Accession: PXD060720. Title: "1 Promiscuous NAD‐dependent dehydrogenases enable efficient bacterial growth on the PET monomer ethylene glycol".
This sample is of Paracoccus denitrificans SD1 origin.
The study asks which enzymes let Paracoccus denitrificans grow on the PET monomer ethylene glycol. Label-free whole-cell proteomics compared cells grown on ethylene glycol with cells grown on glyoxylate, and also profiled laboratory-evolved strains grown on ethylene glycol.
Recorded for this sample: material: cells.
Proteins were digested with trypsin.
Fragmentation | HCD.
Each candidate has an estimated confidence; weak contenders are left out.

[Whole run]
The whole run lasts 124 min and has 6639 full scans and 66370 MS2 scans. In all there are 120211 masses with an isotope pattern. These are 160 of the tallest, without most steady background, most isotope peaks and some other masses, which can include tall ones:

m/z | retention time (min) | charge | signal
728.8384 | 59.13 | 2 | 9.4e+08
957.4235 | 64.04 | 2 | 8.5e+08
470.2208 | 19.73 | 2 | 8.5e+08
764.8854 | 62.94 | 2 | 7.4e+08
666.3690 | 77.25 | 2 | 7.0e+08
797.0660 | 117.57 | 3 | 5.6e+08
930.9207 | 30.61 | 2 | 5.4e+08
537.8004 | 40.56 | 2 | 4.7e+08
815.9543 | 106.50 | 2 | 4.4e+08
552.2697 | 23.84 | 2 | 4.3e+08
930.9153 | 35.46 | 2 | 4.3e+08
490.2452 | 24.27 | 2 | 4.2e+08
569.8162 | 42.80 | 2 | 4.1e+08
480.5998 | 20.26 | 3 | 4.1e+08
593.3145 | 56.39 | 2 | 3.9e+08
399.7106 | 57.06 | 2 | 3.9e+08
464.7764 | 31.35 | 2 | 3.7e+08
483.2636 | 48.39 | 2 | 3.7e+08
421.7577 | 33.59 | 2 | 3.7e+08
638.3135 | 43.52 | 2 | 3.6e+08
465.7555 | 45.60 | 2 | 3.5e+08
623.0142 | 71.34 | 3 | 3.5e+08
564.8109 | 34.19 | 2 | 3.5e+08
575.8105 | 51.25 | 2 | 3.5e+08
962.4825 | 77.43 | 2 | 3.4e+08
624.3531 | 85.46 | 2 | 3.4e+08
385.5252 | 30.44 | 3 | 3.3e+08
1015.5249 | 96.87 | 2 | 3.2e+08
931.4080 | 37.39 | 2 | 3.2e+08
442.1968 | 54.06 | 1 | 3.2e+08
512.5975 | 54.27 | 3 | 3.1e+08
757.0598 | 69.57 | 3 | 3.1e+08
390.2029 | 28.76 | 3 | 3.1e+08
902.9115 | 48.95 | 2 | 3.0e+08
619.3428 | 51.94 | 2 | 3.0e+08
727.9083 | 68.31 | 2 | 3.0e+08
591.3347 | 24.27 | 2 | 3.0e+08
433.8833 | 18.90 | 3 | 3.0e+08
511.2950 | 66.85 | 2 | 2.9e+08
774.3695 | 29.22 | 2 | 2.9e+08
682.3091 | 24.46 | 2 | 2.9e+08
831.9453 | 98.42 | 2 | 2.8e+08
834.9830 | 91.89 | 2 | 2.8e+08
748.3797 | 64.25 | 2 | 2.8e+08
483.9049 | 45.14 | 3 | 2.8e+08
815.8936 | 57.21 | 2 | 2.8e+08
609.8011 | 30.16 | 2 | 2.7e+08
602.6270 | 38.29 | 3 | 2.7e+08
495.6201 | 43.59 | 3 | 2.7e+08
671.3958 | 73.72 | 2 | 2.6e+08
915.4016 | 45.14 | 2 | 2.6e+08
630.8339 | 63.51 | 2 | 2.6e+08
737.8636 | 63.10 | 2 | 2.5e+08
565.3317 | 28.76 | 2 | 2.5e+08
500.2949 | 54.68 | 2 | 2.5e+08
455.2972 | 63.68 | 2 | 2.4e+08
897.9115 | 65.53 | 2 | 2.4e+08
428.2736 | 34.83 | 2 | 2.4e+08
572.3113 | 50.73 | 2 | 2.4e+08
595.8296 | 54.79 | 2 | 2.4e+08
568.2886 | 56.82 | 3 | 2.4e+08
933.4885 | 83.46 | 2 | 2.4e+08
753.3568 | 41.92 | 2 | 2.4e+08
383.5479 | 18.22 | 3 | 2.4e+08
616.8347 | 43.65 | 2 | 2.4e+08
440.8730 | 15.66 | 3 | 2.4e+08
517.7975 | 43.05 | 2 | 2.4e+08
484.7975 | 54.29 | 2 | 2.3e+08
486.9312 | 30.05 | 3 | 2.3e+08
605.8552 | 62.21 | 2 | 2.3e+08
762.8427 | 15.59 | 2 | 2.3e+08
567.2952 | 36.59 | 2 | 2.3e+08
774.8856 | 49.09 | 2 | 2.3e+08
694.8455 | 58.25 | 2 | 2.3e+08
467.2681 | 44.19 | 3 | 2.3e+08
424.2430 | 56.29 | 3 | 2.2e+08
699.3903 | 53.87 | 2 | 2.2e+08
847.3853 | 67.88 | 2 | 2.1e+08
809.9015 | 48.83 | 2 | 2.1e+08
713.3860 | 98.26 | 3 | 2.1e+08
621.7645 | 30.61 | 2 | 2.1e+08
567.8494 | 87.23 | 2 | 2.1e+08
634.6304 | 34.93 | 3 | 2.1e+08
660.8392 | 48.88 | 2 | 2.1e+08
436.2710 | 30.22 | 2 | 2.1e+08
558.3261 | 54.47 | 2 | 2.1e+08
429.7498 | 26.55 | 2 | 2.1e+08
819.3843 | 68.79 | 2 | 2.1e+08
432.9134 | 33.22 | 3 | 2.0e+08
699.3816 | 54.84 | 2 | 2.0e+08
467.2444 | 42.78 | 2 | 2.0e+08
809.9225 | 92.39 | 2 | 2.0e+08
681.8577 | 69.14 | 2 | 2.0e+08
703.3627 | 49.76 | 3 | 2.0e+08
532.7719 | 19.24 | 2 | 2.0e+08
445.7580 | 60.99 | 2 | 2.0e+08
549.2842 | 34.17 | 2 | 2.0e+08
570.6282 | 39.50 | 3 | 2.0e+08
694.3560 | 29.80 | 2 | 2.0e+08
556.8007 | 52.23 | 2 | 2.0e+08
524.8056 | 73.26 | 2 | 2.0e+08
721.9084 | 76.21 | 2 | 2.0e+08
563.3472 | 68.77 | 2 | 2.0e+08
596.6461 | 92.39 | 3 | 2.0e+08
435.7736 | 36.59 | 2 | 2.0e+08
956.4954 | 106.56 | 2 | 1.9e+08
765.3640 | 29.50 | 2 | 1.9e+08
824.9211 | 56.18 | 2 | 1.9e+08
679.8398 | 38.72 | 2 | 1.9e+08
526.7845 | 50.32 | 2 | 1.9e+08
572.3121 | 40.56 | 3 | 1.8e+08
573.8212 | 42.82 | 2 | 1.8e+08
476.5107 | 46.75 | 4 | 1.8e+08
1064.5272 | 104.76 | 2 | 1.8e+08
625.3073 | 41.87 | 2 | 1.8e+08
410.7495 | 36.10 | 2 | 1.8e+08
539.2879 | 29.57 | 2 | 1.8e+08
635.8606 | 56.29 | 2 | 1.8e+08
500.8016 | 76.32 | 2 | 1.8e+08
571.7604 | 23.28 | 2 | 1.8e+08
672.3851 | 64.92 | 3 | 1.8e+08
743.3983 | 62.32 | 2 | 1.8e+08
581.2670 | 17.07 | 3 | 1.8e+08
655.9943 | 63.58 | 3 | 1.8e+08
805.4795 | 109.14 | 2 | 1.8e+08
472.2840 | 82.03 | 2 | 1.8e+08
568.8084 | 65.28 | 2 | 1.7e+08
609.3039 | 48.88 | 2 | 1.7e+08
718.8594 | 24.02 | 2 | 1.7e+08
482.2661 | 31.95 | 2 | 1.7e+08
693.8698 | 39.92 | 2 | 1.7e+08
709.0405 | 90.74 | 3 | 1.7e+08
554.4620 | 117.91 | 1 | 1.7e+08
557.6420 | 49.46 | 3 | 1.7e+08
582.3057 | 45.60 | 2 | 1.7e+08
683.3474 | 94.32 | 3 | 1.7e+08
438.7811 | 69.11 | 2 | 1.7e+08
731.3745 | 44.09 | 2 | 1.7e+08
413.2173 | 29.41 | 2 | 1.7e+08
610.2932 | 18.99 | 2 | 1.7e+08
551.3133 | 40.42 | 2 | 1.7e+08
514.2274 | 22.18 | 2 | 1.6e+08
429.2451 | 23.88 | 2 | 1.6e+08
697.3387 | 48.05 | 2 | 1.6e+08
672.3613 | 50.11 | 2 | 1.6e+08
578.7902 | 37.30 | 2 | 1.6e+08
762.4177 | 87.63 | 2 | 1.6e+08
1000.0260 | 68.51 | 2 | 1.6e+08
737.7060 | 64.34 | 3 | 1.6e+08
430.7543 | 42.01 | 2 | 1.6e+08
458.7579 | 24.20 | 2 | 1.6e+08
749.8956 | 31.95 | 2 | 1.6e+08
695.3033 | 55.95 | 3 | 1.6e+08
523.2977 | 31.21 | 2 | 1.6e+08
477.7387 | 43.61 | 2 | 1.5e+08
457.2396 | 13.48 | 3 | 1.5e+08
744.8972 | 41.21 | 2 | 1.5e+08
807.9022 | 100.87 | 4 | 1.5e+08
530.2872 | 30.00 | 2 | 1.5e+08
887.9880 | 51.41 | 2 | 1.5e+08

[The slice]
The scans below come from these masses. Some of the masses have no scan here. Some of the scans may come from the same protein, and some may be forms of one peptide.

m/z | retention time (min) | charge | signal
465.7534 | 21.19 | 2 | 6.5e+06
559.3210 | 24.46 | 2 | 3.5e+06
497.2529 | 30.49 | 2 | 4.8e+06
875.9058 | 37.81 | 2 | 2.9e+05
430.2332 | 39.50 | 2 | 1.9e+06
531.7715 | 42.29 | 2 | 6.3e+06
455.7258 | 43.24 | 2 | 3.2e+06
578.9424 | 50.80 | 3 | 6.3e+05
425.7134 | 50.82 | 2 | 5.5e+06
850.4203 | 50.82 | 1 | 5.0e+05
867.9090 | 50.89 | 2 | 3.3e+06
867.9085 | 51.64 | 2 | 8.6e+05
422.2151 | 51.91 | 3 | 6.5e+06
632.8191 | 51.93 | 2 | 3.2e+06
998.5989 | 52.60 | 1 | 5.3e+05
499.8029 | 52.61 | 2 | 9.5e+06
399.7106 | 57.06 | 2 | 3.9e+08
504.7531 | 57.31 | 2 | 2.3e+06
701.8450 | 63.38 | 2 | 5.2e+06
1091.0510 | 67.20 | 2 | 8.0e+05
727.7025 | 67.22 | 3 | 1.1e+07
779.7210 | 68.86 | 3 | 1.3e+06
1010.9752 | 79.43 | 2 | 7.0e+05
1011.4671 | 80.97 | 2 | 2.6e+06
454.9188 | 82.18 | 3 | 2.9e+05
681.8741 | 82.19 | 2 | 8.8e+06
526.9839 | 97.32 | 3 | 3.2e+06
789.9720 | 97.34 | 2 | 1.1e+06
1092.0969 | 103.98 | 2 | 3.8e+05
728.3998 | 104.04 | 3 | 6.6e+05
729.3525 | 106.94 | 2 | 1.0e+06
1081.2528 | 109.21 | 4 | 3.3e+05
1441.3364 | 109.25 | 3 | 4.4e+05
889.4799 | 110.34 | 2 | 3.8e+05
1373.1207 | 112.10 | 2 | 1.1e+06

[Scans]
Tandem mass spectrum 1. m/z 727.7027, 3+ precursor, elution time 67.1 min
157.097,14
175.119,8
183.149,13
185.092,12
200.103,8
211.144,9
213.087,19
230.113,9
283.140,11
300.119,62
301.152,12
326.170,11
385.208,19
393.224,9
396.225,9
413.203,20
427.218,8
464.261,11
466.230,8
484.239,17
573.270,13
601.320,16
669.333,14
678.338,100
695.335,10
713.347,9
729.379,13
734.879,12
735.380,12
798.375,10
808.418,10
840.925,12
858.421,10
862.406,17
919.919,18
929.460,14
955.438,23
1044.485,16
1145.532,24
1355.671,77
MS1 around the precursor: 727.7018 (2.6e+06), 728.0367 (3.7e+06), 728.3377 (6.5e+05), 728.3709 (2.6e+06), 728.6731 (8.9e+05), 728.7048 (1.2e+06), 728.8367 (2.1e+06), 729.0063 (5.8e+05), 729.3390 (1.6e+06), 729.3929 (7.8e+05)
Peak annotations: y12(2+) 678.338; y12 1355.671; b3 300.119; y10 1145.532; b4 413.203; a4 385.208; internal PD 213.087; b5 484.239; y9 1044.485; y5 601.320; y12-H2O(2+) 669.333; y8 929.460; a2 157.097; internal IP-CO 183.149; y10(2+) 573.270; y6 729.379; b2 185.092; y15-NH3(2+) 840.925; y13(2+)+i 735.380; y13(2+) 734.879; internal AQT 301.152; internal PDL 326.170; internal AQT-H2O 283.140; y4 464.261; y7 858.421; b7-H2O 695.335; b8-H2O 808.418; internal IP 211.144; internal QT 230.113; b7 713.347; y3 393.224; internal PLTD 427.218; internal AQ 200.103; b5-H2O 466.230; y1 175.119
Suggested sequence: SPDLAQTIPLTDAEQHAAFR - 99%
Protein: Sulfotransferase domain-containing protein (Pden_5028, A1BC44)

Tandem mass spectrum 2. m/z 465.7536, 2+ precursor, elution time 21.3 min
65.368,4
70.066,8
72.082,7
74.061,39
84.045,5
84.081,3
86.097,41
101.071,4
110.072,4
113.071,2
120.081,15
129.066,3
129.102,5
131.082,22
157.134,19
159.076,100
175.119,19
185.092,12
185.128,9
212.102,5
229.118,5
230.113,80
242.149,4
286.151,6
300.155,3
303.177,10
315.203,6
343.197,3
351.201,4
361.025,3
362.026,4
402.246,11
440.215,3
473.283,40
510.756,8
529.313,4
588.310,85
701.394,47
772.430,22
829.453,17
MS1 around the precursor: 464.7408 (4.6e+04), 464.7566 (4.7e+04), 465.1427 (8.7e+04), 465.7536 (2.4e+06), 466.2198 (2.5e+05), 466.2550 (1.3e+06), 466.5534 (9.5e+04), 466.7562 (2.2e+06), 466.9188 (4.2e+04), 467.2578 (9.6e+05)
Peak annotations: b2 159.076; y5 588.310; b3 230.113; y6 701.394; imm. L/I 86.097; y4 473.283; a1 74.061; a2 131.082; y7 772.430; y1 175.119; internal AL-CO 157.134; y8 829.453; y3 402.246; y2 303.177; internal AL 185.128; imm. V 72.082; a4 315.203; y2-NH3 286.151; b3-H2O 212.102; imm. Q-NH3 84.045; internal LD 229.118; internal GAL 242.149; imm. Q 101.071; y6(2+) 351.201; internal GA 129.066; b5-H2O 440.215; internal ALD 300.155; b4 343.197
Suggested sequence: TGALDAVQR - 99%
Protein: Sulfotransferase domain-containing protein (Pden_5028, A1BC44)

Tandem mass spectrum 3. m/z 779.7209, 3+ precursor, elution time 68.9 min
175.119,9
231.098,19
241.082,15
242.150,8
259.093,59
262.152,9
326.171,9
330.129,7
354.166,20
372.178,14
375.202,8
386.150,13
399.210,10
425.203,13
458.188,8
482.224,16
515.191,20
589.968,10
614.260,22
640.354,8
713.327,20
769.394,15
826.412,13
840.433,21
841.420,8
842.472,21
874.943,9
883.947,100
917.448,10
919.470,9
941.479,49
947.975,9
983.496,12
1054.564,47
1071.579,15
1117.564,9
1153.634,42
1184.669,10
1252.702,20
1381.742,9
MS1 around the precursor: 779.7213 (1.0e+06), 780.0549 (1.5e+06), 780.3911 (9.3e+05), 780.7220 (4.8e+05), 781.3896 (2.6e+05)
Peak annotations: y16(2+) 883.947; b2 259.093; y8 941.479; y9 1054.564; y10 1153.634; internal PGCQEV 614.260; y7 840.433; b3-H2O 354.166; internal PGCQE 515.191; y11 1252.702; a2 231.098; b5-H2O 482.224; b2-H2O 241.082; y6 769.394; b3 372.178; y15-H2O(2+) 826.412; internal PGCQ 386.150; b4-H2O 425.203; y19(2+) 983.496; y3 399.210; y17(2+) 919.470; y2 262.152; y1 175.119; y12 1381.742; y18(2+) 947.975; y16-H2O(2+) 874.943; y5 640.354; internal QL 242.150
Suggested sequence: EEIAGAPGCQEVVITAEQLHSR - 90%
Protein: Sulfotransferase domain-containing protein (Pden_5028, A1BC44)

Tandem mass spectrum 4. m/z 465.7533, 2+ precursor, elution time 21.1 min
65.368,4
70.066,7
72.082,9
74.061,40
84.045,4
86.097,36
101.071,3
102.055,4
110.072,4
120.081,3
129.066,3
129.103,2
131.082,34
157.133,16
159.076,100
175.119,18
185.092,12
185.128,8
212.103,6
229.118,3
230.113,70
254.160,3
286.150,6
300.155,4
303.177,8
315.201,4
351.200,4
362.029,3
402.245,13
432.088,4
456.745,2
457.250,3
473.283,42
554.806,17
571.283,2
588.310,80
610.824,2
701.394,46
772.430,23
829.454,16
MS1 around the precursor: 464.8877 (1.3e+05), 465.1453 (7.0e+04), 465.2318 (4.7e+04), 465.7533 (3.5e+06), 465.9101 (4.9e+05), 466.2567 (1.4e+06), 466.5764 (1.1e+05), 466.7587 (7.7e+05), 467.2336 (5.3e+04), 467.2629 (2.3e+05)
Same precursor as scan 2 and at about the same time. Recurring here: scan 2's y2, y3, y4, y5, y6, y6(2+), y7 and y8.
Peak annotations: b2 159.076; y5 588.310; b3 230.113; y6 701.394; y4 473.283; a1 74.061; imm. L/I 86.097; a2 131.082; y7 772.430; y1 175.119; y8 829.454; internal AL-CO 157.133; y3 402.245; imm. V 72.082; y2 303.177; internal AL 185.128; y2-NH3 286.150; b3-H2O 212.103; imm. Q-NH3 84.045; y6(2+) 351.200; internal ALD 300.155; internal LD 229.118; internal GA 129.066; imm. Q 101.071; precursor-H2O(2+) 456.745; y5-NH3 571.283
Suggested sequence: TGALDAVQR - 99%
Protein: Sulfotransferase domain-containing protein (Pden_5028, A1BC44)

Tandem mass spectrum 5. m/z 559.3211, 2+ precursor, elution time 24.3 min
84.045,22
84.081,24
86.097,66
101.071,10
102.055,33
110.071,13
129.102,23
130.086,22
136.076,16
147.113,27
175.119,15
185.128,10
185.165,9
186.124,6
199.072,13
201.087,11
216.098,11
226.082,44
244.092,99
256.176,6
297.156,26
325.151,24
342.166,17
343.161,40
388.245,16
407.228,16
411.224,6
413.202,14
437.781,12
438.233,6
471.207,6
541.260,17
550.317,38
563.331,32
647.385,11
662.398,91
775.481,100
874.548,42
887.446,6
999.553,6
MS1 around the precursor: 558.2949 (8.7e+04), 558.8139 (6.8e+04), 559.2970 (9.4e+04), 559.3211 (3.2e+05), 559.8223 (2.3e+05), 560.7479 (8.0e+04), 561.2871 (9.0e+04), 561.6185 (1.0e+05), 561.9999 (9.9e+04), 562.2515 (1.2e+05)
Peak annotations: y6 775.481; b2 244.092; y5 662.398; imm. L/I 86.097; b2-H2O 226.082; y7 874.548; b3 343.161; precursor-H2O(2+) 550.317; a1 102.055; y4 563.331; y1 147.113; b3-H2O 325.151; imm. K-NH3 84.081; y1-H2O 129.102; y1-NH3 130.086; imm. E-H2O 84.045; y3 407.228; y6(2+) 388.245; imm. Y 136.076; y7(2+) 437.781; a2 216.098; b4-H2O 438.233; internal VR 256.176
Suggested sequence: ENVIVRPYK - 99%
Protein: Sulfotransferase domain-containing protein (Pden_5028, A1BC44)

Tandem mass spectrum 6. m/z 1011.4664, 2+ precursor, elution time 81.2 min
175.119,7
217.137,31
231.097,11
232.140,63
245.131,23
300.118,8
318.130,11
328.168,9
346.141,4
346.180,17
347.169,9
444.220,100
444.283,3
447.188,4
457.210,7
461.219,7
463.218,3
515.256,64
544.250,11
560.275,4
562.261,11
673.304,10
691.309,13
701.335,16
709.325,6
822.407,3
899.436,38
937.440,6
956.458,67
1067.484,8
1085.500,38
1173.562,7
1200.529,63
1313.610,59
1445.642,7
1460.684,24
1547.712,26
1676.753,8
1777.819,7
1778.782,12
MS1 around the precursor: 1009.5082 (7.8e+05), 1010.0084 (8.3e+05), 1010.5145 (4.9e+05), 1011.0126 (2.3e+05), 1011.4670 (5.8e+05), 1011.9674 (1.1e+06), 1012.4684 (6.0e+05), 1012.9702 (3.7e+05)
Peak annotations: y4 444.220; y9 956.458; y5 515.256; y11 1200.529; y2 232.140; y12 1313.610; y8 899.436; y10 1085.500; a2 217.137; y14 1547.712; y13 1460.684; b2 245.131; b3 346.180; y6 701.335; b6-H2O 691.309; internal TE 231.097; internal TES 318.130; b3-H2O 328.168; y3 347.169; y10-H2O 1067.484; internal TES-H2O 300.118; y15 1676.753; b4-H2O 457.210; y1 175.119; b8 937.440; b6 709.325; b7 822.407; internal SFLD 463.218
Suggested sequence: MLTESFLDEGPTWAPN(+0.98)GR - 99%
Protein: Tol-Pal system protein TolB (tolB, A1AZV4)

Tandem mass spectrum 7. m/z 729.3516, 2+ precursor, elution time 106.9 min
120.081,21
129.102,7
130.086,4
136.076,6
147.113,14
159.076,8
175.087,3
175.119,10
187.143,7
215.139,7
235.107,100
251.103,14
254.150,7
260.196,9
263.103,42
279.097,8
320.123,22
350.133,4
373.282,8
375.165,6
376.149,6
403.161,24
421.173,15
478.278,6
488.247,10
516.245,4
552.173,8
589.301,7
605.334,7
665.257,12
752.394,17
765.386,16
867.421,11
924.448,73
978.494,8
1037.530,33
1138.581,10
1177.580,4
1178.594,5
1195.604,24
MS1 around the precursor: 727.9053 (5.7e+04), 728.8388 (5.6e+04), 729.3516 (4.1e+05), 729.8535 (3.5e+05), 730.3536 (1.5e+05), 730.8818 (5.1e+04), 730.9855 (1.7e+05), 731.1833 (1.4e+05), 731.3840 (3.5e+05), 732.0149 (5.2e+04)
Peak annotations: a2 235.107; y8 924.448; b2 263.103; y9 1037.530; y11 1195.604; b4-H2O 403.161; b3 320.123; imm. F 120.081; y6 752.394; b4 421.173; y1 147.113; y7 867.421; y10 1138.581; y2 260.196; internal GT 159.076; y3 373.282; internal TL-CO 187.143; y11-H2O(2+) 589.301; internal TL 215.139; y5 605.334; y1-H2O 129.102; y1-NH3 130.086; b5-H2O 516.245; y11-H2O 1177.580
Suggested sequence: DFGTLGDFCELLK - 90%
Protein: Sulfotransferase domain-containing protein (Pden_5028, A1BC44)

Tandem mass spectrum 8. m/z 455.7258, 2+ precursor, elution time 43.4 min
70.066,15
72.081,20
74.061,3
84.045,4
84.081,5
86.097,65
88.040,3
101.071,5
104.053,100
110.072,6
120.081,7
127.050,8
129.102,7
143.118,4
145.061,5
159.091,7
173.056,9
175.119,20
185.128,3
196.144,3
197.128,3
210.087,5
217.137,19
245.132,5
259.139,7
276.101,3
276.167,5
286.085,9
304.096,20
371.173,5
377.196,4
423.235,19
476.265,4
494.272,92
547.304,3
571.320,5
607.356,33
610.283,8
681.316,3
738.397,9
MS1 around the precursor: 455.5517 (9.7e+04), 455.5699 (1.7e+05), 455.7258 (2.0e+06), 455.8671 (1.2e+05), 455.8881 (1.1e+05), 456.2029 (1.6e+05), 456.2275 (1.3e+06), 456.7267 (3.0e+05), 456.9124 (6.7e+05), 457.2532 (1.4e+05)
Peak annotations: imm. M 104.053; y4 494.272; imm. L/I 86.097; y5 607.356; y1 175.119; b3 304.096; internal MI-CO 217.137; y3 423.235; b3-H2O 286.085; b2 173.056; y6 738.397; y2-NH3 259.139; imm. F 120.081; a2 145.061; y2 276.167; internal MI 245.132; y4-H2O 476.265; a3 276.101; imm. T 74.061; imm. D 88.040; internal IA 185.128
Suggested sequence: GDMIAFTR - 99%
Protein: Tol-Pal system protein TolB (tolB, A1AZV4)

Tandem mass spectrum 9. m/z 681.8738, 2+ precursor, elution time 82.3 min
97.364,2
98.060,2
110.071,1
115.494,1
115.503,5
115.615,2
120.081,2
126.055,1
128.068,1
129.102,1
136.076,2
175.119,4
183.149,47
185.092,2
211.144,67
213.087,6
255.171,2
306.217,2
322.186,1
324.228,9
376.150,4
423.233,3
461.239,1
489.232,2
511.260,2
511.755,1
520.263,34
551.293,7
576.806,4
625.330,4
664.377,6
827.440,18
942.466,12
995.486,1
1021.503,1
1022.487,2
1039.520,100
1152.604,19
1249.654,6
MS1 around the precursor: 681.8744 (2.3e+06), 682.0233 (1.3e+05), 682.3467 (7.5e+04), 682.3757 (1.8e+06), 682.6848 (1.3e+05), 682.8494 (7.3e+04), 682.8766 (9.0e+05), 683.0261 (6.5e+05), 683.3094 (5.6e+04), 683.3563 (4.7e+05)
Peak annotations: y8 1039.520; b2 211.144; a2 183.149; y8(2+) 520.263; y9 1152.604; y6 827.440; y7 942.466; b3 324.228; y4 551.293; internal PD 213.087; y5 664.377; y10 1249.654; y1 175.119; y9(2+) 576.806; internal PDY 376.150; y10(2+) 625.330; y3 423.233; internal LPDY 489.232; imm. Y 136.076; imm. F 120.081; y8-H2O(2+) 511.260; internal PD-CO 185.092; b3-H2O 306.217; y8-NH3 1022.487; y8-NH3(2+) 511.755; y2 322.186; y8-H2O 1021.503
Suggested sequence: LPLPDYIQTFR - 99%
Protein: Sulfotransferase domain-containing protein (Pden_5028, A1BC44)

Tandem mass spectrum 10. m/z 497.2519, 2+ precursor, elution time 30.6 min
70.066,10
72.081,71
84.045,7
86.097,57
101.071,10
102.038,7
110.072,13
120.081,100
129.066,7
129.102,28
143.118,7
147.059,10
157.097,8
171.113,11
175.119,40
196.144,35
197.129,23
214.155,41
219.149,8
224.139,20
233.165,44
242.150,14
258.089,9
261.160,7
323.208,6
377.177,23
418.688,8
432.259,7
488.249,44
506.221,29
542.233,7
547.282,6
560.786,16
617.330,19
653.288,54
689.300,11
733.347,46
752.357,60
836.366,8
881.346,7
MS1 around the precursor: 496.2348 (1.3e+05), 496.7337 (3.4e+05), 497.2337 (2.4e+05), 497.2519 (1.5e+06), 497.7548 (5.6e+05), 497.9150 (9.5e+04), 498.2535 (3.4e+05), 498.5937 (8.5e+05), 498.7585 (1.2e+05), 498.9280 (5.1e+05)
Peak annotations: imm. F 120.081; imm. V 72.081; y6 752.357; imm. L/I 86.097; y5 653.288; precursor-H2O(2+) 488.249; a2 214.155; y1 175.119; y4 506.221; y3 377.177; b2-H2O 224.139; b5 617.330; b2 242.150; a1 101.071; imm. E-H2O 84.045; b3-H2O 323.208
Suggested sequence: QIVFESDR - 99%
Protein: Tol-Pal system protein TolB (tolB, A1AZV4)

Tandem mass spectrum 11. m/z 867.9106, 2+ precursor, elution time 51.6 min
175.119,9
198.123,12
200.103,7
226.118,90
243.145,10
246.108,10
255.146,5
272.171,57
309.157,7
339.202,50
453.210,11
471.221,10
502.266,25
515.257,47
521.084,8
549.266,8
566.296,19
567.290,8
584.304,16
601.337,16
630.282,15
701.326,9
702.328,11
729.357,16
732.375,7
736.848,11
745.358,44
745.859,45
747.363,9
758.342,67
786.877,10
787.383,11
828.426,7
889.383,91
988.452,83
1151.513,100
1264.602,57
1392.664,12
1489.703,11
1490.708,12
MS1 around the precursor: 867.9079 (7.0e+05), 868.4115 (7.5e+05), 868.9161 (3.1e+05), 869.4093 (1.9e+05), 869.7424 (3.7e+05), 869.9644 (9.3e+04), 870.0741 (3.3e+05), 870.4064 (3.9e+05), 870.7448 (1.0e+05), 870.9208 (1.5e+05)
Peak annotations: y11 1151.513; y9 889.383; internal PQ 226.118; y10 988.452; y8 758.342; y12 1264.602; y2 272.171; internal PQL 339.202; y5 515.257; y14(2+)+i 745.859; y14(2+) 745.358; internal PQLY 502.266; b6-H2O 566.296; b7-H2O 729.357; b6 584.304; internal PQLYV 601.337; y6 630.282; y13 1392.664; y14+i 1490.708; internal PQ-CO 198.123; y14-NH3(2+) 736.848; b5-H2O 453.210; y14 1489.703; y15-H2O(2+)+i 787.383; b5 471.221; b3 246.108; y15-H2O(2+) 786.877; y7 701.326; y1 175.119; b7 747.363; b8-H2O 828.426; internal PQLYVM 732.375; y2-NH3 255.146
Suggested sequence: SGTPQLYVMGAN(+0.98)GGEPR - 99%
Protein: Tol-Pal system protein TolB (tolB, A1AZV4)

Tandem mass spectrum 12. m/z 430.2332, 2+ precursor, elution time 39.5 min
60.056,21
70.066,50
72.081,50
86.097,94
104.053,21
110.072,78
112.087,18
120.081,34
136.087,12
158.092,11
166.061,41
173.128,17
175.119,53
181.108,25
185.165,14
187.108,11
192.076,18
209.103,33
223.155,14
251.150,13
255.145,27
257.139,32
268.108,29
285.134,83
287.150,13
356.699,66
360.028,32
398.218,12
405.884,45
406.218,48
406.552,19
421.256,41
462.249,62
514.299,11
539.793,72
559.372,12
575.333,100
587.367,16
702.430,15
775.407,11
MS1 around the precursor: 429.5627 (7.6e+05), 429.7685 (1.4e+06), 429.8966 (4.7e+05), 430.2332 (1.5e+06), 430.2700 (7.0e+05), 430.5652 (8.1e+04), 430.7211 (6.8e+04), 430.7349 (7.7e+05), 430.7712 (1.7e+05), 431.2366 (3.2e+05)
Peak annotations: y5 575.333; imm. L/I 86.097; b2 285.134; imm. H 110.072; y6(2+) 356.699; y4 462.249; y1 175.119; imm. V 72.081; imm. F 120.081; a2 257.139; imm. M 104.053; imm. R-NH3 112.087; internal HI-CO 223.155; internal HI 251.150; b3 398.218; y1-NH3 158.092
Suggested sequence: FHIGVMR - 99%
Protein: Tol-Pal system protein TolB (tolB, A1AZV4)

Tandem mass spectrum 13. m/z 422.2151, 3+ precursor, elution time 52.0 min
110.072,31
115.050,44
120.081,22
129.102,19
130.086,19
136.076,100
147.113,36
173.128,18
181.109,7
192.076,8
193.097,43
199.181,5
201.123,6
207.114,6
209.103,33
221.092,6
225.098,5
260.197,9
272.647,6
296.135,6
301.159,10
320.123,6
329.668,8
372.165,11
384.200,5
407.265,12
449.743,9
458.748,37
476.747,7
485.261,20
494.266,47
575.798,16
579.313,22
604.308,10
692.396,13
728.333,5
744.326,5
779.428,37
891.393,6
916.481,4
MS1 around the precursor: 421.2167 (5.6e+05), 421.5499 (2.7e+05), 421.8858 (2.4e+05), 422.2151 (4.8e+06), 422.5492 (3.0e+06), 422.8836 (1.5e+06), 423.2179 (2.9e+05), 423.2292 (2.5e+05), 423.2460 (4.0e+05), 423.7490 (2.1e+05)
Peak annotations: imm. Y 136.076; y9(2+) 494.266; b2 115.050; internal GY-CO 193.097; y7 779.428; y8(2+) 458.748; y1 147.113; internal AH 209.103; imm. H 110.072; y5 579.313; imm. F 120.081; y9-H2O(2+) 485.261; y1-NH3 130.086; y1-H2O 129.102; internal SL-CO 173.128; y10(2+) 575.798; y6 692.396; y3 407.265; internal YAH 372.165; y11(2+) 604.308; y8-H2O(2+) 449.743; y2 260.197; internal AH-CO 181.109; internal SL 201.123; internal GDF 320.123; internal AHS 296.135; internal GY 221.092; y10(3+) 384.200; internal HS 225.098; y8 916.481
Suggested sequence: GGYAHSLGDFIK - 99%
Protein: Sulfotransferase domain-containing protein (Pden_5028, A1BC44)

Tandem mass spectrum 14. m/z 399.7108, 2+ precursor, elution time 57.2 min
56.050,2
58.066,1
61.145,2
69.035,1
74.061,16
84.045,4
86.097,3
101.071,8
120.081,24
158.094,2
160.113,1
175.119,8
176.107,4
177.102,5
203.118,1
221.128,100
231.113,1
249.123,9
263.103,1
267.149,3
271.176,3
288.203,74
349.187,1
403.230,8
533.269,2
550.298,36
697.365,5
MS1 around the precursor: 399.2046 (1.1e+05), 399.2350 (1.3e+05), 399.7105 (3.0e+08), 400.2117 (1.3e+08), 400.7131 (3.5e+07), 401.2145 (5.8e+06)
Peak annotations: no ion series assigned
Suggested sequence: no peptide assigned

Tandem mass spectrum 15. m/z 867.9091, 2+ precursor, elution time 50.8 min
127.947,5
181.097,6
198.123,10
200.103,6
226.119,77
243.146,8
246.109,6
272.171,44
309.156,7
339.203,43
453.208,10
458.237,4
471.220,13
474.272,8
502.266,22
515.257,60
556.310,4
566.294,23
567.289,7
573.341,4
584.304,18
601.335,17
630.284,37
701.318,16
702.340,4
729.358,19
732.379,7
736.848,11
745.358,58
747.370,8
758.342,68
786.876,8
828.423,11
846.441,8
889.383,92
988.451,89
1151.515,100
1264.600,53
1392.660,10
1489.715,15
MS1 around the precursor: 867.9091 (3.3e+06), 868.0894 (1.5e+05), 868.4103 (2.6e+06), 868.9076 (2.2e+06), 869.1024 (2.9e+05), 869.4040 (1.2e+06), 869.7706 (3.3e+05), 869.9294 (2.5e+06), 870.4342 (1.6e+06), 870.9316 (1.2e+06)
Same precursor as scan 11. The peaks in common include that scan's y8, y9, y10, y11, y12, y13, y14 and y14(2+).
Peak annotations: y11 1151.515; y9 889.383; y10 988.451; internal PQ 226.119; y8 758.342; y5 515.257; y14(2+) 745.358; y12 1264.600; y2 272.171; internal PQL 339.203; y6 630.284; b6-H2O 566.294; internal PQLY 502.266; b7-H2O 729.358; b6 584.304; internal PQLYV 601.335; y7 701.318; y14 1489.715; b5 471.220; y14-NH3(2+) 736.848; b8-H2O 828.423; internal PQ-CO 198.123; y13 1392.660; b5-H2O 453.208; b8 846.441; y15-H2O(2+) 786.876; b7 747.370; internal PQLYVM 732.379; b3 246.109; y4 458.237; a6 556.310
Suggested sequence: SGTPQLYVMGAN(+0.98)GGEPR - 99%
Protein: Tol-Pal system protein TolB (tolB, A1AZV4)

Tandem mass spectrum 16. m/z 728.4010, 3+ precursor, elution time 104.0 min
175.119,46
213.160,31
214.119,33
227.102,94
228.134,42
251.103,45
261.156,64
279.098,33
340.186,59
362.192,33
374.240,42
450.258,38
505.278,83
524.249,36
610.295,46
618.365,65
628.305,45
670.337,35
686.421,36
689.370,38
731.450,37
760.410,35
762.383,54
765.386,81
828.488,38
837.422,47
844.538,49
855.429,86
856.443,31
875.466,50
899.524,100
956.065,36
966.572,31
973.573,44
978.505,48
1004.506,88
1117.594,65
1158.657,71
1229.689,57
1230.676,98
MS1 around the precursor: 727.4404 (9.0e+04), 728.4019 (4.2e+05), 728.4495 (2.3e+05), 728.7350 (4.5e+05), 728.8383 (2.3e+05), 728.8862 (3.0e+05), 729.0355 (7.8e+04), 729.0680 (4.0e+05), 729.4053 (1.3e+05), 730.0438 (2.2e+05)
Peak annotations: b8 855.429; y4 505.278; y10 1158.657; y5 618.365; y2 261.156; y11 1229.689; y7 844.538; b8-H2O 837.422; b6-H2O 610.295; b6 628.305; y8 973.573; y3 374.240; internal VAG 228.134; y6 731.450; b5-NH3 524.249
Suggested sequence: QQVNASINVAGQELLLMLNK - 99%
Protein: Sulfotransferase domain-containing protein (Pden_5028, A1BC44)

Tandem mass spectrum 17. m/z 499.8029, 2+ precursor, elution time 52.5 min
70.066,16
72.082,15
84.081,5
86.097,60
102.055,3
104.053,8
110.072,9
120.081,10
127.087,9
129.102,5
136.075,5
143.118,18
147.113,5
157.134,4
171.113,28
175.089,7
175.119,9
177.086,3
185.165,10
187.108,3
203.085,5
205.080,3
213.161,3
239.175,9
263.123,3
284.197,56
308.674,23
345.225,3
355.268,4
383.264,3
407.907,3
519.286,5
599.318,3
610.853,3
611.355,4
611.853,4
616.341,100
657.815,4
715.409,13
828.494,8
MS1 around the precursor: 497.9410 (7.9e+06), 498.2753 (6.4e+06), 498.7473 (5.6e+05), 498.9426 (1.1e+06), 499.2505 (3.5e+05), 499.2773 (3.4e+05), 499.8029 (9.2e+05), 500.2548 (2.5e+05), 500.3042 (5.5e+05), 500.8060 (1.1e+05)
Peak annotations: y6 616.341; imm. L/I 86.097; b3 284.197; b2 171.113; y6(2+) 308.674; a2 143.118; imm. P 70.066; imm. V 72.082; y7 715.409; internal LV-CO 185.165; y1 175.119; y8 828.494; y5 519.286; a4 355.268; internal LV 213.161; y3 345.225; y6-NH3 599.318; b4 383.264
Suggested sequence: GILVPSSLGR - 99%
Protein: Sulfotransferase domain-containing protein (Pden_5028, A1BC44)

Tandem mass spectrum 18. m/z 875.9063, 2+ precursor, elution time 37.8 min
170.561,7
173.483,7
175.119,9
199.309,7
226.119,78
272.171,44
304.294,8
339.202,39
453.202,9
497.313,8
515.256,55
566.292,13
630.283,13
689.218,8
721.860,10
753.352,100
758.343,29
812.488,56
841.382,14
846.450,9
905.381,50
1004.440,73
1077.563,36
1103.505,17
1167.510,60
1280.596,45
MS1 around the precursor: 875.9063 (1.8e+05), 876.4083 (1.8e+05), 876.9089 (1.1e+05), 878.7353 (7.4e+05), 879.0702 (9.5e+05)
Against scan 11, the neutral mass is about 15.99 Da heavier. Shared peaks include scan 11's y1, y2, y5, y6 and y8. Shifted by that mass, divided by the ion's charge: that scan's y9 to 905.381, y10 to 1004.440, y11 to 1167.510, y12 to 1280.596, y14(2+) to 753.352.
Peak annotations: y14(2+) 753.352; internal PQ 226.119; y10 1004.440; y11 1167.510; y5 515.256; y9 905.381; y12 1280.596; y2 272.171; internal PQL 339.202; y8 758.343; y11-CH4SO 1103.505; y9-CH4SO 841.382; y6 630.283; b6-H2O 566.292; y1 175.119
Suggested sequence: SGTPQLYVM(+15.99)GAN(+0.98)GGEPR - 99%
Protein: Tol-Pal system protein TolB (tolB, A1AZV4)

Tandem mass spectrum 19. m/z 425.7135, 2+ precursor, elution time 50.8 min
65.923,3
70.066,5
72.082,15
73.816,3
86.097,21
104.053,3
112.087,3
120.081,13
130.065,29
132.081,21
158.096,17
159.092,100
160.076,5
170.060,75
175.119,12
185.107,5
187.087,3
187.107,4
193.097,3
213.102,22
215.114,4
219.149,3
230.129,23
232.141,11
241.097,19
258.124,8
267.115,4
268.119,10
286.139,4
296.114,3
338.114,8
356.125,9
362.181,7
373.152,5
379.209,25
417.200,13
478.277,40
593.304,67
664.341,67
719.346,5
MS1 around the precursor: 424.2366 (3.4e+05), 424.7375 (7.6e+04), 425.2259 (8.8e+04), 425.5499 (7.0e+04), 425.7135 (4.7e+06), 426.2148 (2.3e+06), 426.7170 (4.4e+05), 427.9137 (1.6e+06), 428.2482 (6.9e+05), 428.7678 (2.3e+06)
Peak annotations: imm. W 159.092; y5 593.304; y6 664.341; y4 478.277; y3 379.209; a2 230.129; imm. V 72.082; precursor-NH3(2+) 417.200; imm. F 120.081; y1 175.119; y2 232.141; b2 258.124; y3-NH3 362.181; b3 373.152; y2-NH3 215.114; internal ADV 286.139; imm. R-NH3 112.087
Suggested sequence: WADVFGR - 99%
Protein: Sulfotransferase domain-containing protein (Pden_5028, A1BC44)

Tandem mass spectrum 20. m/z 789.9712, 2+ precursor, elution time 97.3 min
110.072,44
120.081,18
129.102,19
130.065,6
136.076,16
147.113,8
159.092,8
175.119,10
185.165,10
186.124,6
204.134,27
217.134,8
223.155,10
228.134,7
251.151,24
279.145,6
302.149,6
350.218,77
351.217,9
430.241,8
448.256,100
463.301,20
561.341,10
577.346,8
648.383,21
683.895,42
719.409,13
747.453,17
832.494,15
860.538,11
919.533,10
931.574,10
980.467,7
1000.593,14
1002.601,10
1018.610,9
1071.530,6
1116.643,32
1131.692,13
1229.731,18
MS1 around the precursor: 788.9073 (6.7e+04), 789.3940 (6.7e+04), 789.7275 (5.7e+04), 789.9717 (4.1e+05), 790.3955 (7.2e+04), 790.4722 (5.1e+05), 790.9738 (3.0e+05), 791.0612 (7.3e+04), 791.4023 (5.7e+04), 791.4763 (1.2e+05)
Peak annotations: y4 448.256; b3 350.218; imm. H 110.072; y13(2+) 683.895; y11 1116.643; y2 204.134; internal IH 251.151; b6 648.383; b4 463.301; y1-H2O 129.102; imm. F 120.081; y12 1229.731; b7 747.453; y8 832.494; b10-H2O 1000.593; b11 1131.692; y7 719.409; b8 860.538; a2 185.165; y5 561.341; y10 1002.601; internal IH-CO 223.155; b10 1018.610; b5 577.346; y1 147.113; internal LN 228.134; y2-H2O 186.124; internal PFG 302.149
Suggested sequence: VIHLNAVLSALPFGK - 99%
Protein: Sulfotransferase domain-containing protein (Pden_5028, A1BC44)

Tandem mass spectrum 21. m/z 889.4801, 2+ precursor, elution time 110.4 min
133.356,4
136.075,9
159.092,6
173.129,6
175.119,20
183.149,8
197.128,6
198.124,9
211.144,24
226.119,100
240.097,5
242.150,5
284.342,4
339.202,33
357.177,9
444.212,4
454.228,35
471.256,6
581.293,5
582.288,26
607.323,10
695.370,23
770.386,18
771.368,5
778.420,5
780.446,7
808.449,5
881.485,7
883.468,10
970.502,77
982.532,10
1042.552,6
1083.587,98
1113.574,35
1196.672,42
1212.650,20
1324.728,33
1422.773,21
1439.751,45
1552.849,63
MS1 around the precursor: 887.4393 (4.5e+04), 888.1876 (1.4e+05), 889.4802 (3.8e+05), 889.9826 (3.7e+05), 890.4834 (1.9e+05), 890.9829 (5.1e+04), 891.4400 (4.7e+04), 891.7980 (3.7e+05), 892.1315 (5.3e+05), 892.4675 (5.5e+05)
Peak annotations: b2 226.119; y9 1083.587; y8 970.502; y13 1552.849; y12 1439.751; y10 1196.672; b4 454.228; y11 1324.728; b3 339.202; b5 582.288; b6 695.370; y1 175.119; y6 770.386; y7 883.468; y5 607.323; imm. Y 136.075; a2 198.124; internal QLD 357.177; internal QL 242.150; b7 808.449
Suggested sequence: PQLDQIISLYSTMLR - 99%
Protein: Sulfotransferase domain-containing protein (Pden_5028, A1BC44)

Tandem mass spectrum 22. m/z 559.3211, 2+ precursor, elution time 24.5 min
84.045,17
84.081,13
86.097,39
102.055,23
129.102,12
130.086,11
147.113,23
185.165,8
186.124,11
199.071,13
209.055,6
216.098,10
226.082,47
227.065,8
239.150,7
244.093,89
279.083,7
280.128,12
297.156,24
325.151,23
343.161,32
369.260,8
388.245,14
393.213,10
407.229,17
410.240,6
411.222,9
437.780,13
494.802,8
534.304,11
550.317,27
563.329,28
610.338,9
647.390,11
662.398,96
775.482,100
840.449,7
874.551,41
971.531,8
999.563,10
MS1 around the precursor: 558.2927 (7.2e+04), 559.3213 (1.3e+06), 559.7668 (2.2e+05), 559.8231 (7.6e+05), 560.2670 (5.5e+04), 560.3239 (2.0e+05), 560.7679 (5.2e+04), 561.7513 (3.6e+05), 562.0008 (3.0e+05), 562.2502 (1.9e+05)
The same precursor as scan 5 and at about the same time. Shared peaks include that scan's y1, y3, y4, y5, y6, y6(2+), y7 and y7(2+).
Peak annotations: y6 775.482; y5 662.398; b2 244.093; b2-H2O 226.082; y7 874.551; imm. L/I 86.097; b3 343.161; y4 563.329; precursor-H2O(2+) 550.317; b3-H2O 325.151; y1 147.113; a1 102.055; imm. E-H2O 84.045; y3 407.229; y6(2+) 388.245; imm. K-NH3 84.081; y7(2+) 437.780; y1-H2O 129.102; y1-NH3 130.086; a2 216.098; internal IVR 369.260; y8(2+) 494.802; b8 971.531; b2-NH3 227.065
Suggested sequence: ENVIVRPYK - 99%
Protein: Sulfotransferase domain-containing protein (Pden_5028, A1BC44)

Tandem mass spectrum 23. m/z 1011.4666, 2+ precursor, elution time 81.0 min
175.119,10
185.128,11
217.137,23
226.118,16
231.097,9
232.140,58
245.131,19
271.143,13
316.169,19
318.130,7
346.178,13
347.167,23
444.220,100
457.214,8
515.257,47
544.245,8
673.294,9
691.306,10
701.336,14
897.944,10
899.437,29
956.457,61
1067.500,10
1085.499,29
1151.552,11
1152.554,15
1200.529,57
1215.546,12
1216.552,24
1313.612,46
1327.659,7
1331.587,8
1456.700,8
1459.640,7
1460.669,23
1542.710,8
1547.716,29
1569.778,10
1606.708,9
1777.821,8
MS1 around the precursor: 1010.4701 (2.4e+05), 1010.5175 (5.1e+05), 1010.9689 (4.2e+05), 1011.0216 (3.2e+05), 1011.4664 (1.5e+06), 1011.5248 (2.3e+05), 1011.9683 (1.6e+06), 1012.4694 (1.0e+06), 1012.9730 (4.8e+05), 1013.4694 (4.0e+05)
Same precursor as scan 6 and at about the same time. Recurring here: scan 6's y6, y8, y9, y10, y11, y12, y13 and y14.
Peak annotations: y4 444.220; y9 956.457; y2 232.140; y11 1200.529; y5 515.257; y12 1313.612; y10 1085.499; y14 1547.716; y8 899.437; a2 217.137; y13 1460.669; y3 347.167; b2 245.131; y6 701.336; b3 346.178; y1 175.119; b6-H2O 691.306; internal TE 231.097; b5-H2O 544.245; b4-H2O 457.214; internal TES 318.130
Suggested sequence: MLTESFLDEGPTWAPN(+0.98)GR - 99%
Protein: Tol-Pal system protein TolB (tolB, A1AZV4)

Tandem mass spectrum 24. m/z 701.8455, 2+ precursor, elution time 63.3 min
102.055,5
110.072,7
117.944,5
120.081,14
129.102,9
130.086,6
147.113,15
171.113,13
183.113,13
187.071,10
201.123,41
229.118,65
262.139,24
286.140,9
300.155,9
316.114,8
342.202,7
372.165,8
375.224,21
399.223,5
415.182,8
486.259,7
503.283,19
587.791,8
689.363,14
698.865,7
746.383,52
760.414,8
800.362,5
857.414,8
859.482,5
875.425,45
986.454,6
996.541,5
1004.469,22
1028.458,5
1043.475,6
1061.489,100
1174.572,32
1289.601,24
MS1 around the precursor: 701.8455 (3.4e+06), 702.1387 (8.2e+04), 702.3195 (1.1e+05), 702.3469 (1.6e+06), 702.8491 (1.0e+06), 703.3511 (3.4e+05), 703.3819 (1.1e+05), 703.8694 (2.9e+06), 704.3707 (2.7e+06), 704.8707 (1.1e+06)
Peak annotations: y9 1061.489; b2 229.118; y6 746.383; y7 875.425; a2 201.123; y10 1174.572; y2 262.139; y11 1289.601; y8 1004.469; y3 375.224; y4 503.283; y1 147.113; y5 689.363; internal LG 171.113; internal GE 187.071; internal LGE 300.155; internal DLG 286.140; y1-H2O 129.102; internal GEE 316.114; y7-H2O 857.414; internal GWQ 372.165; y10(2+) 587.791; internal DLGE 415.182; y4-NH3 486.259; b3 342.202; y9-H2O 1043.475; y1-NH3 130.086; y8-H2O 986.454; imm. E 102.055; b4 399.223
Suggested sequence: LDLGEEGWQLDK - 99%
Protein: Sulfotransferase domain-containing protein (Pden_5028, A1BC44)

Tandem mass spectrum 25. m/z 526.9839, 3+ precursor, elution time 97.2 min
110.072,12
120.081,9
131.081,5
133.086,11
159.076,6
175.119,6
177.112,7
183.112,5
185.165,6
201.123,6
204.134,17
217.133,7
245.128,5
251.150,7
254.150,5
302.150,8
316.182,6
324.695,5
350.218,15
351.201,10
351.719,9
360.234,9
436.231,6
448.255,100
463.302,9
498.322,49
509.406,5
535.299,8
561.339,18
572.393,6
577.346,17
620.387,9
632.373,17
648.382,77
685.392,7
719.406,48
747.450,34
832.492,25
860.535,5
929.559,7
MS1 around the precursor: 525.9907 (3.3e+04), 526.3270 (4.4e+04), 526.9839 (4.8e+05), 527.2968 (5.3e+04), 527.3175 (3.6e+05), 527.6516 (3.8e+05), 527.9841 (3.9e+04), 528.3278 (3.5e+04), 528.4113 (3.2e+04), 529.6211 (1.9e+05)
The same neutral mass as scan 20, in a different charge state and at about the same time. Recurring here: scan 20's b6, b7, b8, y2, y4, y5, y7 and y8.
Peak annotations: y4 448.255; b6 648.382; y7 719.406; b7 747.450; y8 832.492; y5 561.339; y2 204.134; b5 577.346; y6 632.373; b3 350.218; imm. H 110.072; y3 351.201; b4 463.302; a6 620.387; imm. F 120.081; internal PFG 302.150; internal PF-CO 217.133; internal IH 251.150; b9-H2O 929.559; b6-NH3(2+) 316.182; internal SA 159.076; internal HLNA 436.231; internal LS 201.123; a2 185.165; b6(2+) 324.695; internal LS-H2O 183.112; internal PF 245.128; b8 860.535; internal SA-CO 131.081
Suggested sequence: VIHLNAVLSALPFGK - 99%
Protein: Sulfotransferase domain-containing protein (Pden_5028, A1BC44)

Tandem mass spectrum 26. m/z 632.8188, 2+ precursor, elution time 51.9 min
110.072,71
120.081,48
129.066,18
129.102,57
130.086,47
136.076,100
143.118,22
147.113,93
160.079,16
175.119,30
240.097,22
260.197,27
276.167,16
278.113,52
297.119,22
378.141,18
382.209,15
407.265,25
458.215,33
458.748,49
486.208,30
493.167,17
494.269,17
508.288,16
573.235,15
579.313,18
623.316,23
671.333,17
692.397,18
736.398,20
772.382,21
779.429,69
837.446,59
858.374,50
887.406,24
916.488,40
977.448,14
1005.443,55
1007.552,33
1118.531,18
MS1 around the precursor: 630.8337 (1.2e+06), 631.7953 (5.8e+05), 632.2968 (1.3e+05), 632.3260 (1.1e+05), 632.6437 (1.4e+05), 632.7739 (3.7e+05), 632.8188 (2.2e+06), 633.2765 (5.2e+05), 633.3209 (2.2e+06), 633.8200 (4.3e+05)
The same neutral mass as scan 13, at another charge and at about the same time. Shared peaks include scan 13's y2, y3, y5, y6, y7, y8, y8(2+) and y9(2+).
Peak annotations: imm. Y 136.076; y1 147.113; imm. H 110.072; y7 779.429; y1-H2O 129.102; b10 1005.443; b3 278.113; b9 858.374; y8(2+) 458.748; imm. F 120.081; y1-NH3 130.086; y8 916.488; a5 458.215; b5 486.208; y2 260.197; y3 407.265; y5 579.313; y6 692.397; b11 1118.531; y9(2+) 494.269; a10 977.448
Suggested sequence: GGYAHSLGDFIK - 99%
Protein: Sulfotransferase domain-containing protein (Pden_5028, A1BC44)
Likely co-fragmented peptide: EQGITIDVAYR (2+), giving y1 175.119; y4 508.288; y5 623.316; y6 736.398; y7 837.446; y9 1007.552

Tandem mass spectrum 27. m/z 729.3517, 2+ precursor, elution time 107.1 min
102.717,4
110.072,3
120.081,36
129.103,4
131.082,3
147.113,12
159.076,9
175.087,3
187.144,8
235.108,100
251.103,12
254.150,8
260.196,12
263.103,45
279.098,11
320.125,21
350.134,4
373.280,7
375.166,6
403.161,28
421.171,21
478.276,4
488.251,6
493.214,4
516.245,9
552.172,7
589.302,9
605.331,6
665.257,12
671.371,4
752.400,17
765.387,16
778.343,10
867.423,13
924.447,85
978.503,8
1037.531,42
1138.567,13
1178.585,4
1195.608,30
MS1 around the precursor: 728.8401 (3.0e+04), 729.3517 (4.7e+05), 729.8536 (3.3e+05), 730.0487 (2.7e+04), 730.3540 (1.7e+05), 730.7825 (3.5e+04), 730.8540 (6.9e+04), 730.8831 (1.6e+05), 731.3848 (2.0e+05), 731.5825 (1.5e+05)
Same precursor as scan 7 and at about the same time. The peaks in common include scan 7's y2, y3, y5, y6, y7, y8, y9 and y11.
Peak annotations: a2 235.108; y8 924.447; b2 263.103; y9 1037.531; imm. F 120.081; y11 1195.608; b4-H2O 403.161; b3 320.125; b4 421.171; y6 752.400; y7 867.423; y1 147.113; y2 260.196; b5-H2O 516.245; internal GT 159.076; y11-H2O(2+) 589.302; y3 373.280; y5 605.331; y1-H2O 129.103; internal GT-CO 131.082
Suggested sequence: DFGTLGDFCELLK - 90%
Protein: Sulfotransferase domain-containing protein (Pden_5028, A1BC44)

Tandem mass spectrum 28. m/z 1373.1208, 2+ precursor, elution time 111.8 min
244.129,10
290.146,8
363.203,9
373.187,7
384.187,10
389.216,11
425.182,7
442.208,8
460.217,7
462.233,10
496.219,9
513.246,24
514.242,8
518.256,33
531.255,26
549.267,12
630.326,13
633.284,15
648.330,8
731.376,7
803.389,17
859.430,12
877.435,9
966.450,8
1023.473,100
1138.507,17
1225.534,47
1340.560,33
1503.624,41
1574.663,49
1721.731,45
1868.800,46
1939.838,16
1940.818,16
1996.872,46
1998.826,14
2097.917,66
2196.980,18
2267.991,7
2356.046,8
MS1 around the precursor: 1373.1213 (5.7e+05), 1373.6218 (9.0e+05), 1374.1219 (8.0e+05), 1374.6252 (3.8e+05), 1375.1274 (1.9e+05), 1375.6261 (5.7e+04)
Peak annotations: no ion series assigned
Suggested sequence: no confident match

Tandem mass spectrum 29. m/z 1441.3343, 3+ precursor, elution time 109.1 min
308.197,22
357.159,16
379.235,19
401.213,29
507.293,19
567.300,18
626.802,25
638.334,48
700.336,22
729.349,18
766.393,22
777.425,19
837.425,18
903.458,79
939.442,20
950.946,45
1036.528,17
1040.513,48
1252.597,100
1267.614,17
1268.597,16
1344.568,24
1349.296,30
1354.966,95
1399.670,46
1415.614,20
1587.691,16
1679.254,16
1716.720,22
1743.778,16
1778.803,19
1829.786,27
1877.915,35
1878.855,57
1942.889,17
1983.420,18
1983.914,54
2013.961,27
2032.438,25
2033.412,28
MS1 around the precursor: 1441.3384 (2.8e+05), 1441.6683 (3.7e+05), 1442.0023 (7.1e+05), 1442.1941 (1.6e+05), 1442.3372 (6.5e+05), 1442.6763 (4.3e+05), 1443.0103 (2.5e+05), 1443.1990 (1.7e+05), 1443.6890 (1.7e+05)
Peak annotations: y10 1252.597; y35(3+) 1354.966; y7 903.458; y34(2+)+i 1983.914; b7 638.334; y8 1040.513; y11 1399.670; y3 401.213; y10(2+) 626.802; y11(2+) 700.336; b8 766.393; internal PPL 308.197; y15(2+) 939.442; internal PPLA 379.235; internal PPLAQ 507.293; y30(2+) 1778.803; y34(2+) 1983.420; b6 567.300; internal PEYLEP 729.349; b9 837.425; b11 1036.528; y28(2+) 1679.254; b4 357.159
Suggested sequence: GAMPPLAQAQAFQSQFDEGNAWVTETFFPDHPEYLEPR - 90%
Protein: Sulfotransferase domain-containing protein (Pden_5028, A1BC44)

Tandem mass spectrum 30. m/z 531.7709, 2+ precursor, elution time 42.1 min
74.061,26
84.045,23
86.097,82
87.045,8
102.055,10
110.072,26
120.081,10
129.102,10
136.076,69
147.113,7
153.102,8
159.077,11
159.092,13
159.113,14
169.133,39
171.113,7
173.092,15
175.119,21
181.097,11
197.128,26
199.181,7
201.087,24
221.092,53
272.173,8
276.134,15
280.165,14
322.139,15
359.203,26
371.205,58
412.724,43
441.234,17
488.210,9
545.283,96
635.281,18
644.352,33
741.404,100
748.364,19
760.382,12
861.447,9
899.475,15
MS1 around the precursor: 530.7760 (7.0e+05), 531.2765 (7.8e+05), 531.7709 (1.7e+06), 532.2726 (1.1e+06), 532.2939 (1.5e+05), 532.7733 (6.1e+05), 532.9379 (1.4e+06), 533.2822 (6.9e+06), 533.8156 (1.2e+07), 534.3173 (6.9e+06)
Peak annotations: y6 741.404; y4 545.283; imm. Y 136.076; y6(2+) 371.205; b2 221.092; y7-H2O(2+) 412.724; internal PV-CO 169.133; y5 644.352; internal PV 197.128; y3 359.203; imm. T 74.061; y1 175.119; y8-H2O(2+) 441.234; b3 322.139; y8 899.475; imm. W 159.092; internal GT 159.077; y2 272.173
Suggested sequence: YGTPVWSPR - 99%
Protein: Tol-Pal system protein TolB (tolB, A1AZV4)

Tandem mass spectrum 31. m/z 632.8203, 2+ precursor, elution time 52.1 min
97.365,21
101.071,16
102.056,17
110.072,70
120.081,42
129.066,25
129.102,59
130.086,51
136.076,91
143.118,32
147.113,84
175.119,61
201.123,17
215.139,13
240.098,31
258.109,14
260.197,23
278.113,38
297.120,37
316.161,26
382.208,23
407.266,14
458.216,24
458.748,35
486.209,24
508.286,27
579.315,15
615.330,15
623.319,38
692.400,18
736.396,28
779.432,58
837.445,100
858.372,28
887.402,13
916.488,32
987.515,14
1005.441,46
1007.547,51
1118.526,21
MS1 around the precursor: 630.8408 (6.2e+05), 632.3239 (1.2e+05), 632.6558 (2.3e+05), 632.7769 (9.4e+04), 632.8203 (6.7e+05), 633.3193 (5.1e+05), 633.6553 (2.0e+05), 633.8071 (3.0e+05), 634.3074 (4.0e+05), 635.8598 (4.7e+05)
The same neutral mass as scan 13, in a different charge state and at about the same time. Shared peaks include scan 13's y1, y2, y3, y5, y6, y7, y8 and y8(2+).
Peak annotations: imm. Y 136.076; y1 147.113; imm. H 110.072; y1-H2O 129.102; y7 779.432; y1-NH3 130.086; b10 1005.441; imm. F 120.081; b3 278.113; y8(2+) 458.748; y8 916.488; b9 858.372; a5 458.216; b5 486.209; y2 260.197; b11 1118.526; y6 692.400; internal SL 201.123; y5 579.315; y3 407.266; y9 987.515
Suggested sequence: GGYAHSLGDFIK - 99%
Protein: Sulfotransferase domain-containing protein (Pden_5028, A1BC44)
Likely co-fragmented peptide: EQGITIDVAYR (2+), giving y1 175.119; b2 258.109; y4 508.286; y5 623.319; y6 736.396; y7 837.445; y9 1007.547

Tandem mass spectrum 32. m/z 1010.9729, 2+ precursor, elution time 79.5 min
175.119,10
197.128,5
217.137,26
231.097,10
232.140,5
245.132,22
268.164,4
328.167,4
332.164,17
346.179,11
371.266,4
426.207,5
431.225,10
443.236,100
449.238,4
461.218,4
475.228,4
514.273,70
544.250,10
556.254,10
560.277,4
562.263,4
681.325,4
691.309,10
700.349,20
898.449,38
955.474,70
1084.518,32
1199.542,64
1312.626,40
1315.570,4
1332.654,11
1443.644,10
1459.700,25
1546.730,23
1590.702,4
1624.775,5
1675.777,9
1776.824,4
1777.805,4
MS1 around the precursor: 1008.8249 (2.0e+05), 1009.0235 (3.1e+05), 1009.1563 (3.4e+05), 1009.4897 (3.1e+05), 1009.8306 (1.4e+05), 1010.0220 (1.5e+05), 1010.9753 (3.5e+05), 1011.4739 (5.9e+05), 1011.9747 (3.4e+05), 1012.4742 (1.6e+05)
Against scan 6, this peptide measures about 0.99 Da lighter. The peaks in common include scan 6's b2, b3, y1 and y2. Shifted by that mass: scan 6's y4 to 443.236, y5 to 514.273, y6 to 700.349, y8 to 898.449, y9 to 955.474.
Peak annotations: y4 443.236; y9 955.474; y5 514.273; y11 1199.542; y12 1312.626; y8 898.449; y10 1084.518; a2 217.137; y13 1459.700; y14 1546.730; b2 245.132; y6 700.349; b3 346.179; b6-H2O 691.309; internal TE 231.097; y1 175.119; b15 1675.777; y2 232.140; y4-NH3 426.207; y16 1776.824; b4 475.228; b3-H2O 328.167
Suggested sequence: MLTESFLDEGPTWAPNGR - 99%
Protein: Tol-Pal system protein TolB (tolB, A1AZV4)

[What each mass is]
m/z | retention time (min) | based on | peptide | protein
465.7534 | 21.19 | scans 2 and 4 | TGALDAVQR | Sulfotransferase domain-containing protein (A1BC44)
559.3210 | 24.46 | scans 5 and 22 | ENVIVRPYK | Sulfotransferase domain-containing protein (A1BC44)
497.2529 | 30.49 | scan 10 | QIVFESDR | tolB
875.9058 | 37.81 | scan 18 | SGTPQLYVM(+15.99)GAN(+0.98)GGEPR | tolB
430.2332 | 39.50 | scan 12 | FHIGVMR | tolB
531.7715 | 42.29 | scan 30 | YGTPVWSPR | tolB
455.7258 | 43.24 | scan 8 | GDMIAFTR | tolB
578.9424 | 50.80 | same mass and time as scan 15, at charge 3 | SGTPQLYVMGAN(+0.98)GGEPR | tolB
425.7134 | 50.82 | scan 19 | WADVFGR | Sulfotransferase domain-containing protein (A1BC44)
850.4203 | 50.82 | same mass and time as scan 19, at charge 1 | WADVFGR | Sulfotransferase domain-containing protein (A1BC44)
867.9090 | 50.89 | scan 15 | SGTPQLYVMGAN(+0.98)GGEPR | tolB
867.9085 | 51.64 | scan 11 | SGTPQLYVMGAN(+0.98)GGEPR | tolB
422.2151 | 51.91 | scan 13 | GGYAHSLGDFIK | Sulfotransferase domain-containing protein (A1BC44)
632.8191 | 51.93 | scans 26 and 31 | GGYAHSLGDFIK | Sulfotransferase domain-containing protein (A1BC44)
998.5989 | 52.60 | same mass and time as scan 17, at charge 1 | GILVPSSLGR | Sulfotransferase domain-containing protein (A1BC44)
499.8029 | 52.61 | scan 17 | GILVPSSLGR | Sulfotransferase domain-containing protein (A1BC44)
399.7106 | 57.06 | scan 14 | not assigned | -
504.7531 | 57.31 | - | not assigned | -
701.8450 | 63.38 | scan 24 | LDLGEEGWQLDK | Sulfotransferase domain-containing protein (A1BC44)
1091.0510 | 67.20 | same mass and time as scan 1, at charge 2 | SPDLAQTIPLTDAEQHAAFR | Sulfotransferase domain-containing protein (A1BC44)
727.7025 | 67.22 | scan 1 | SPDLAQTIPLTDAEQHAAFR | Sulfotransferase domain-containing protein (A1BC44)
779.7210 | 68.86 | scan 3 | EEIAGAPGCQEVVITAEQLHSR | Sulfotransferase domain-containing protein (A1BC44)
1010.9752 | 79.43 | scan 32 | MLTESFLDEGPTWAPNGR | tolB
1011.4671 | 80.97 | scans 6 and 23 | MLTESFLDEGPTWAPN(+0.98)GR | tolB
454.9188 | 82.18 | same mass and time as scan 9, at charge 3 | LPLPDYIQTFR | Sulfotransferase domain-containing protein (A1BC44)
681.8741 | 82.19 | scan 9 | LPLPDYIQTFR | Sulfotransferase domain-containing protein (A1BC44)
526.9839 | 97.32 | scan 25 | VIHLNAVLSALPFGK | Sulfotransferase domain-containing protein (A1BC44)
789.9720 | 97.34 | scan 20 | VIHLNAVLSALPFGK | Sulfotransferase domain-containing protein (A1BC44)
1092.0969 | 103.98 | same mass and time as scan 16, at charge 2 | QQVNASINVAGQELLLMLNK | Sulfotransferase domain-containing protein (A1BC44)
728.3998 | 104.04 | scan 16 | QQVNASINVAGQELLLMLNK | Sulfotransferase domain-containing protein (A1BC44)
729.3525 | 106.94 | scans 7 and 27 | DFGTLGDFCELLK | Sulfotransferase domain-containing protein (A1BC44)
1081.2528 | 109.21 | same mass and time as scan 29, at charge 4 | GAMPPLAQAQAFQSQFDEGNAWVTETFFPDHPEYLEPR | Sulfotransferase domain-containing protein (A1BC44)
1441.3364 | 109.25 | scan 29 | GAMPPLAQAQAFQSQFDEGNAWVTETFFPDHPEYLEPR | Sulfotransferase domain-containing protein (A1BC44)
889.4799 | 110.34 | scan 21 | PQLDQIISLYSTMLR | Sulfotransferase domain-containing protein (A1BC44)
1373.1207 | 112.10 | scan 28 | not assigned | -

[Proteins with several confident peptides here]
- Scans 1, 2, 3, 4, 5, 7, 9, 13, 16, 17, 19, 20, 21, 22, 24, 25, 26, 27, 29 and 31: 14 peptides of Sulfotransferase domain-containing protein (Pden_5028, A1BC44). These scans cover residues 58-102, 111-143, 161-187, 207-222, 227-280 and 295-332 of its 336 residues.
- Scans 6, 8, 10, 11, 12, 15, 18, 23, 30 and 32: 6 peptides of Tol-Pal system protein TolB (tolB, A1AZV4). These scans cover residues 329-353, 362-378, 384-390 and 398-415 of its 461 residues.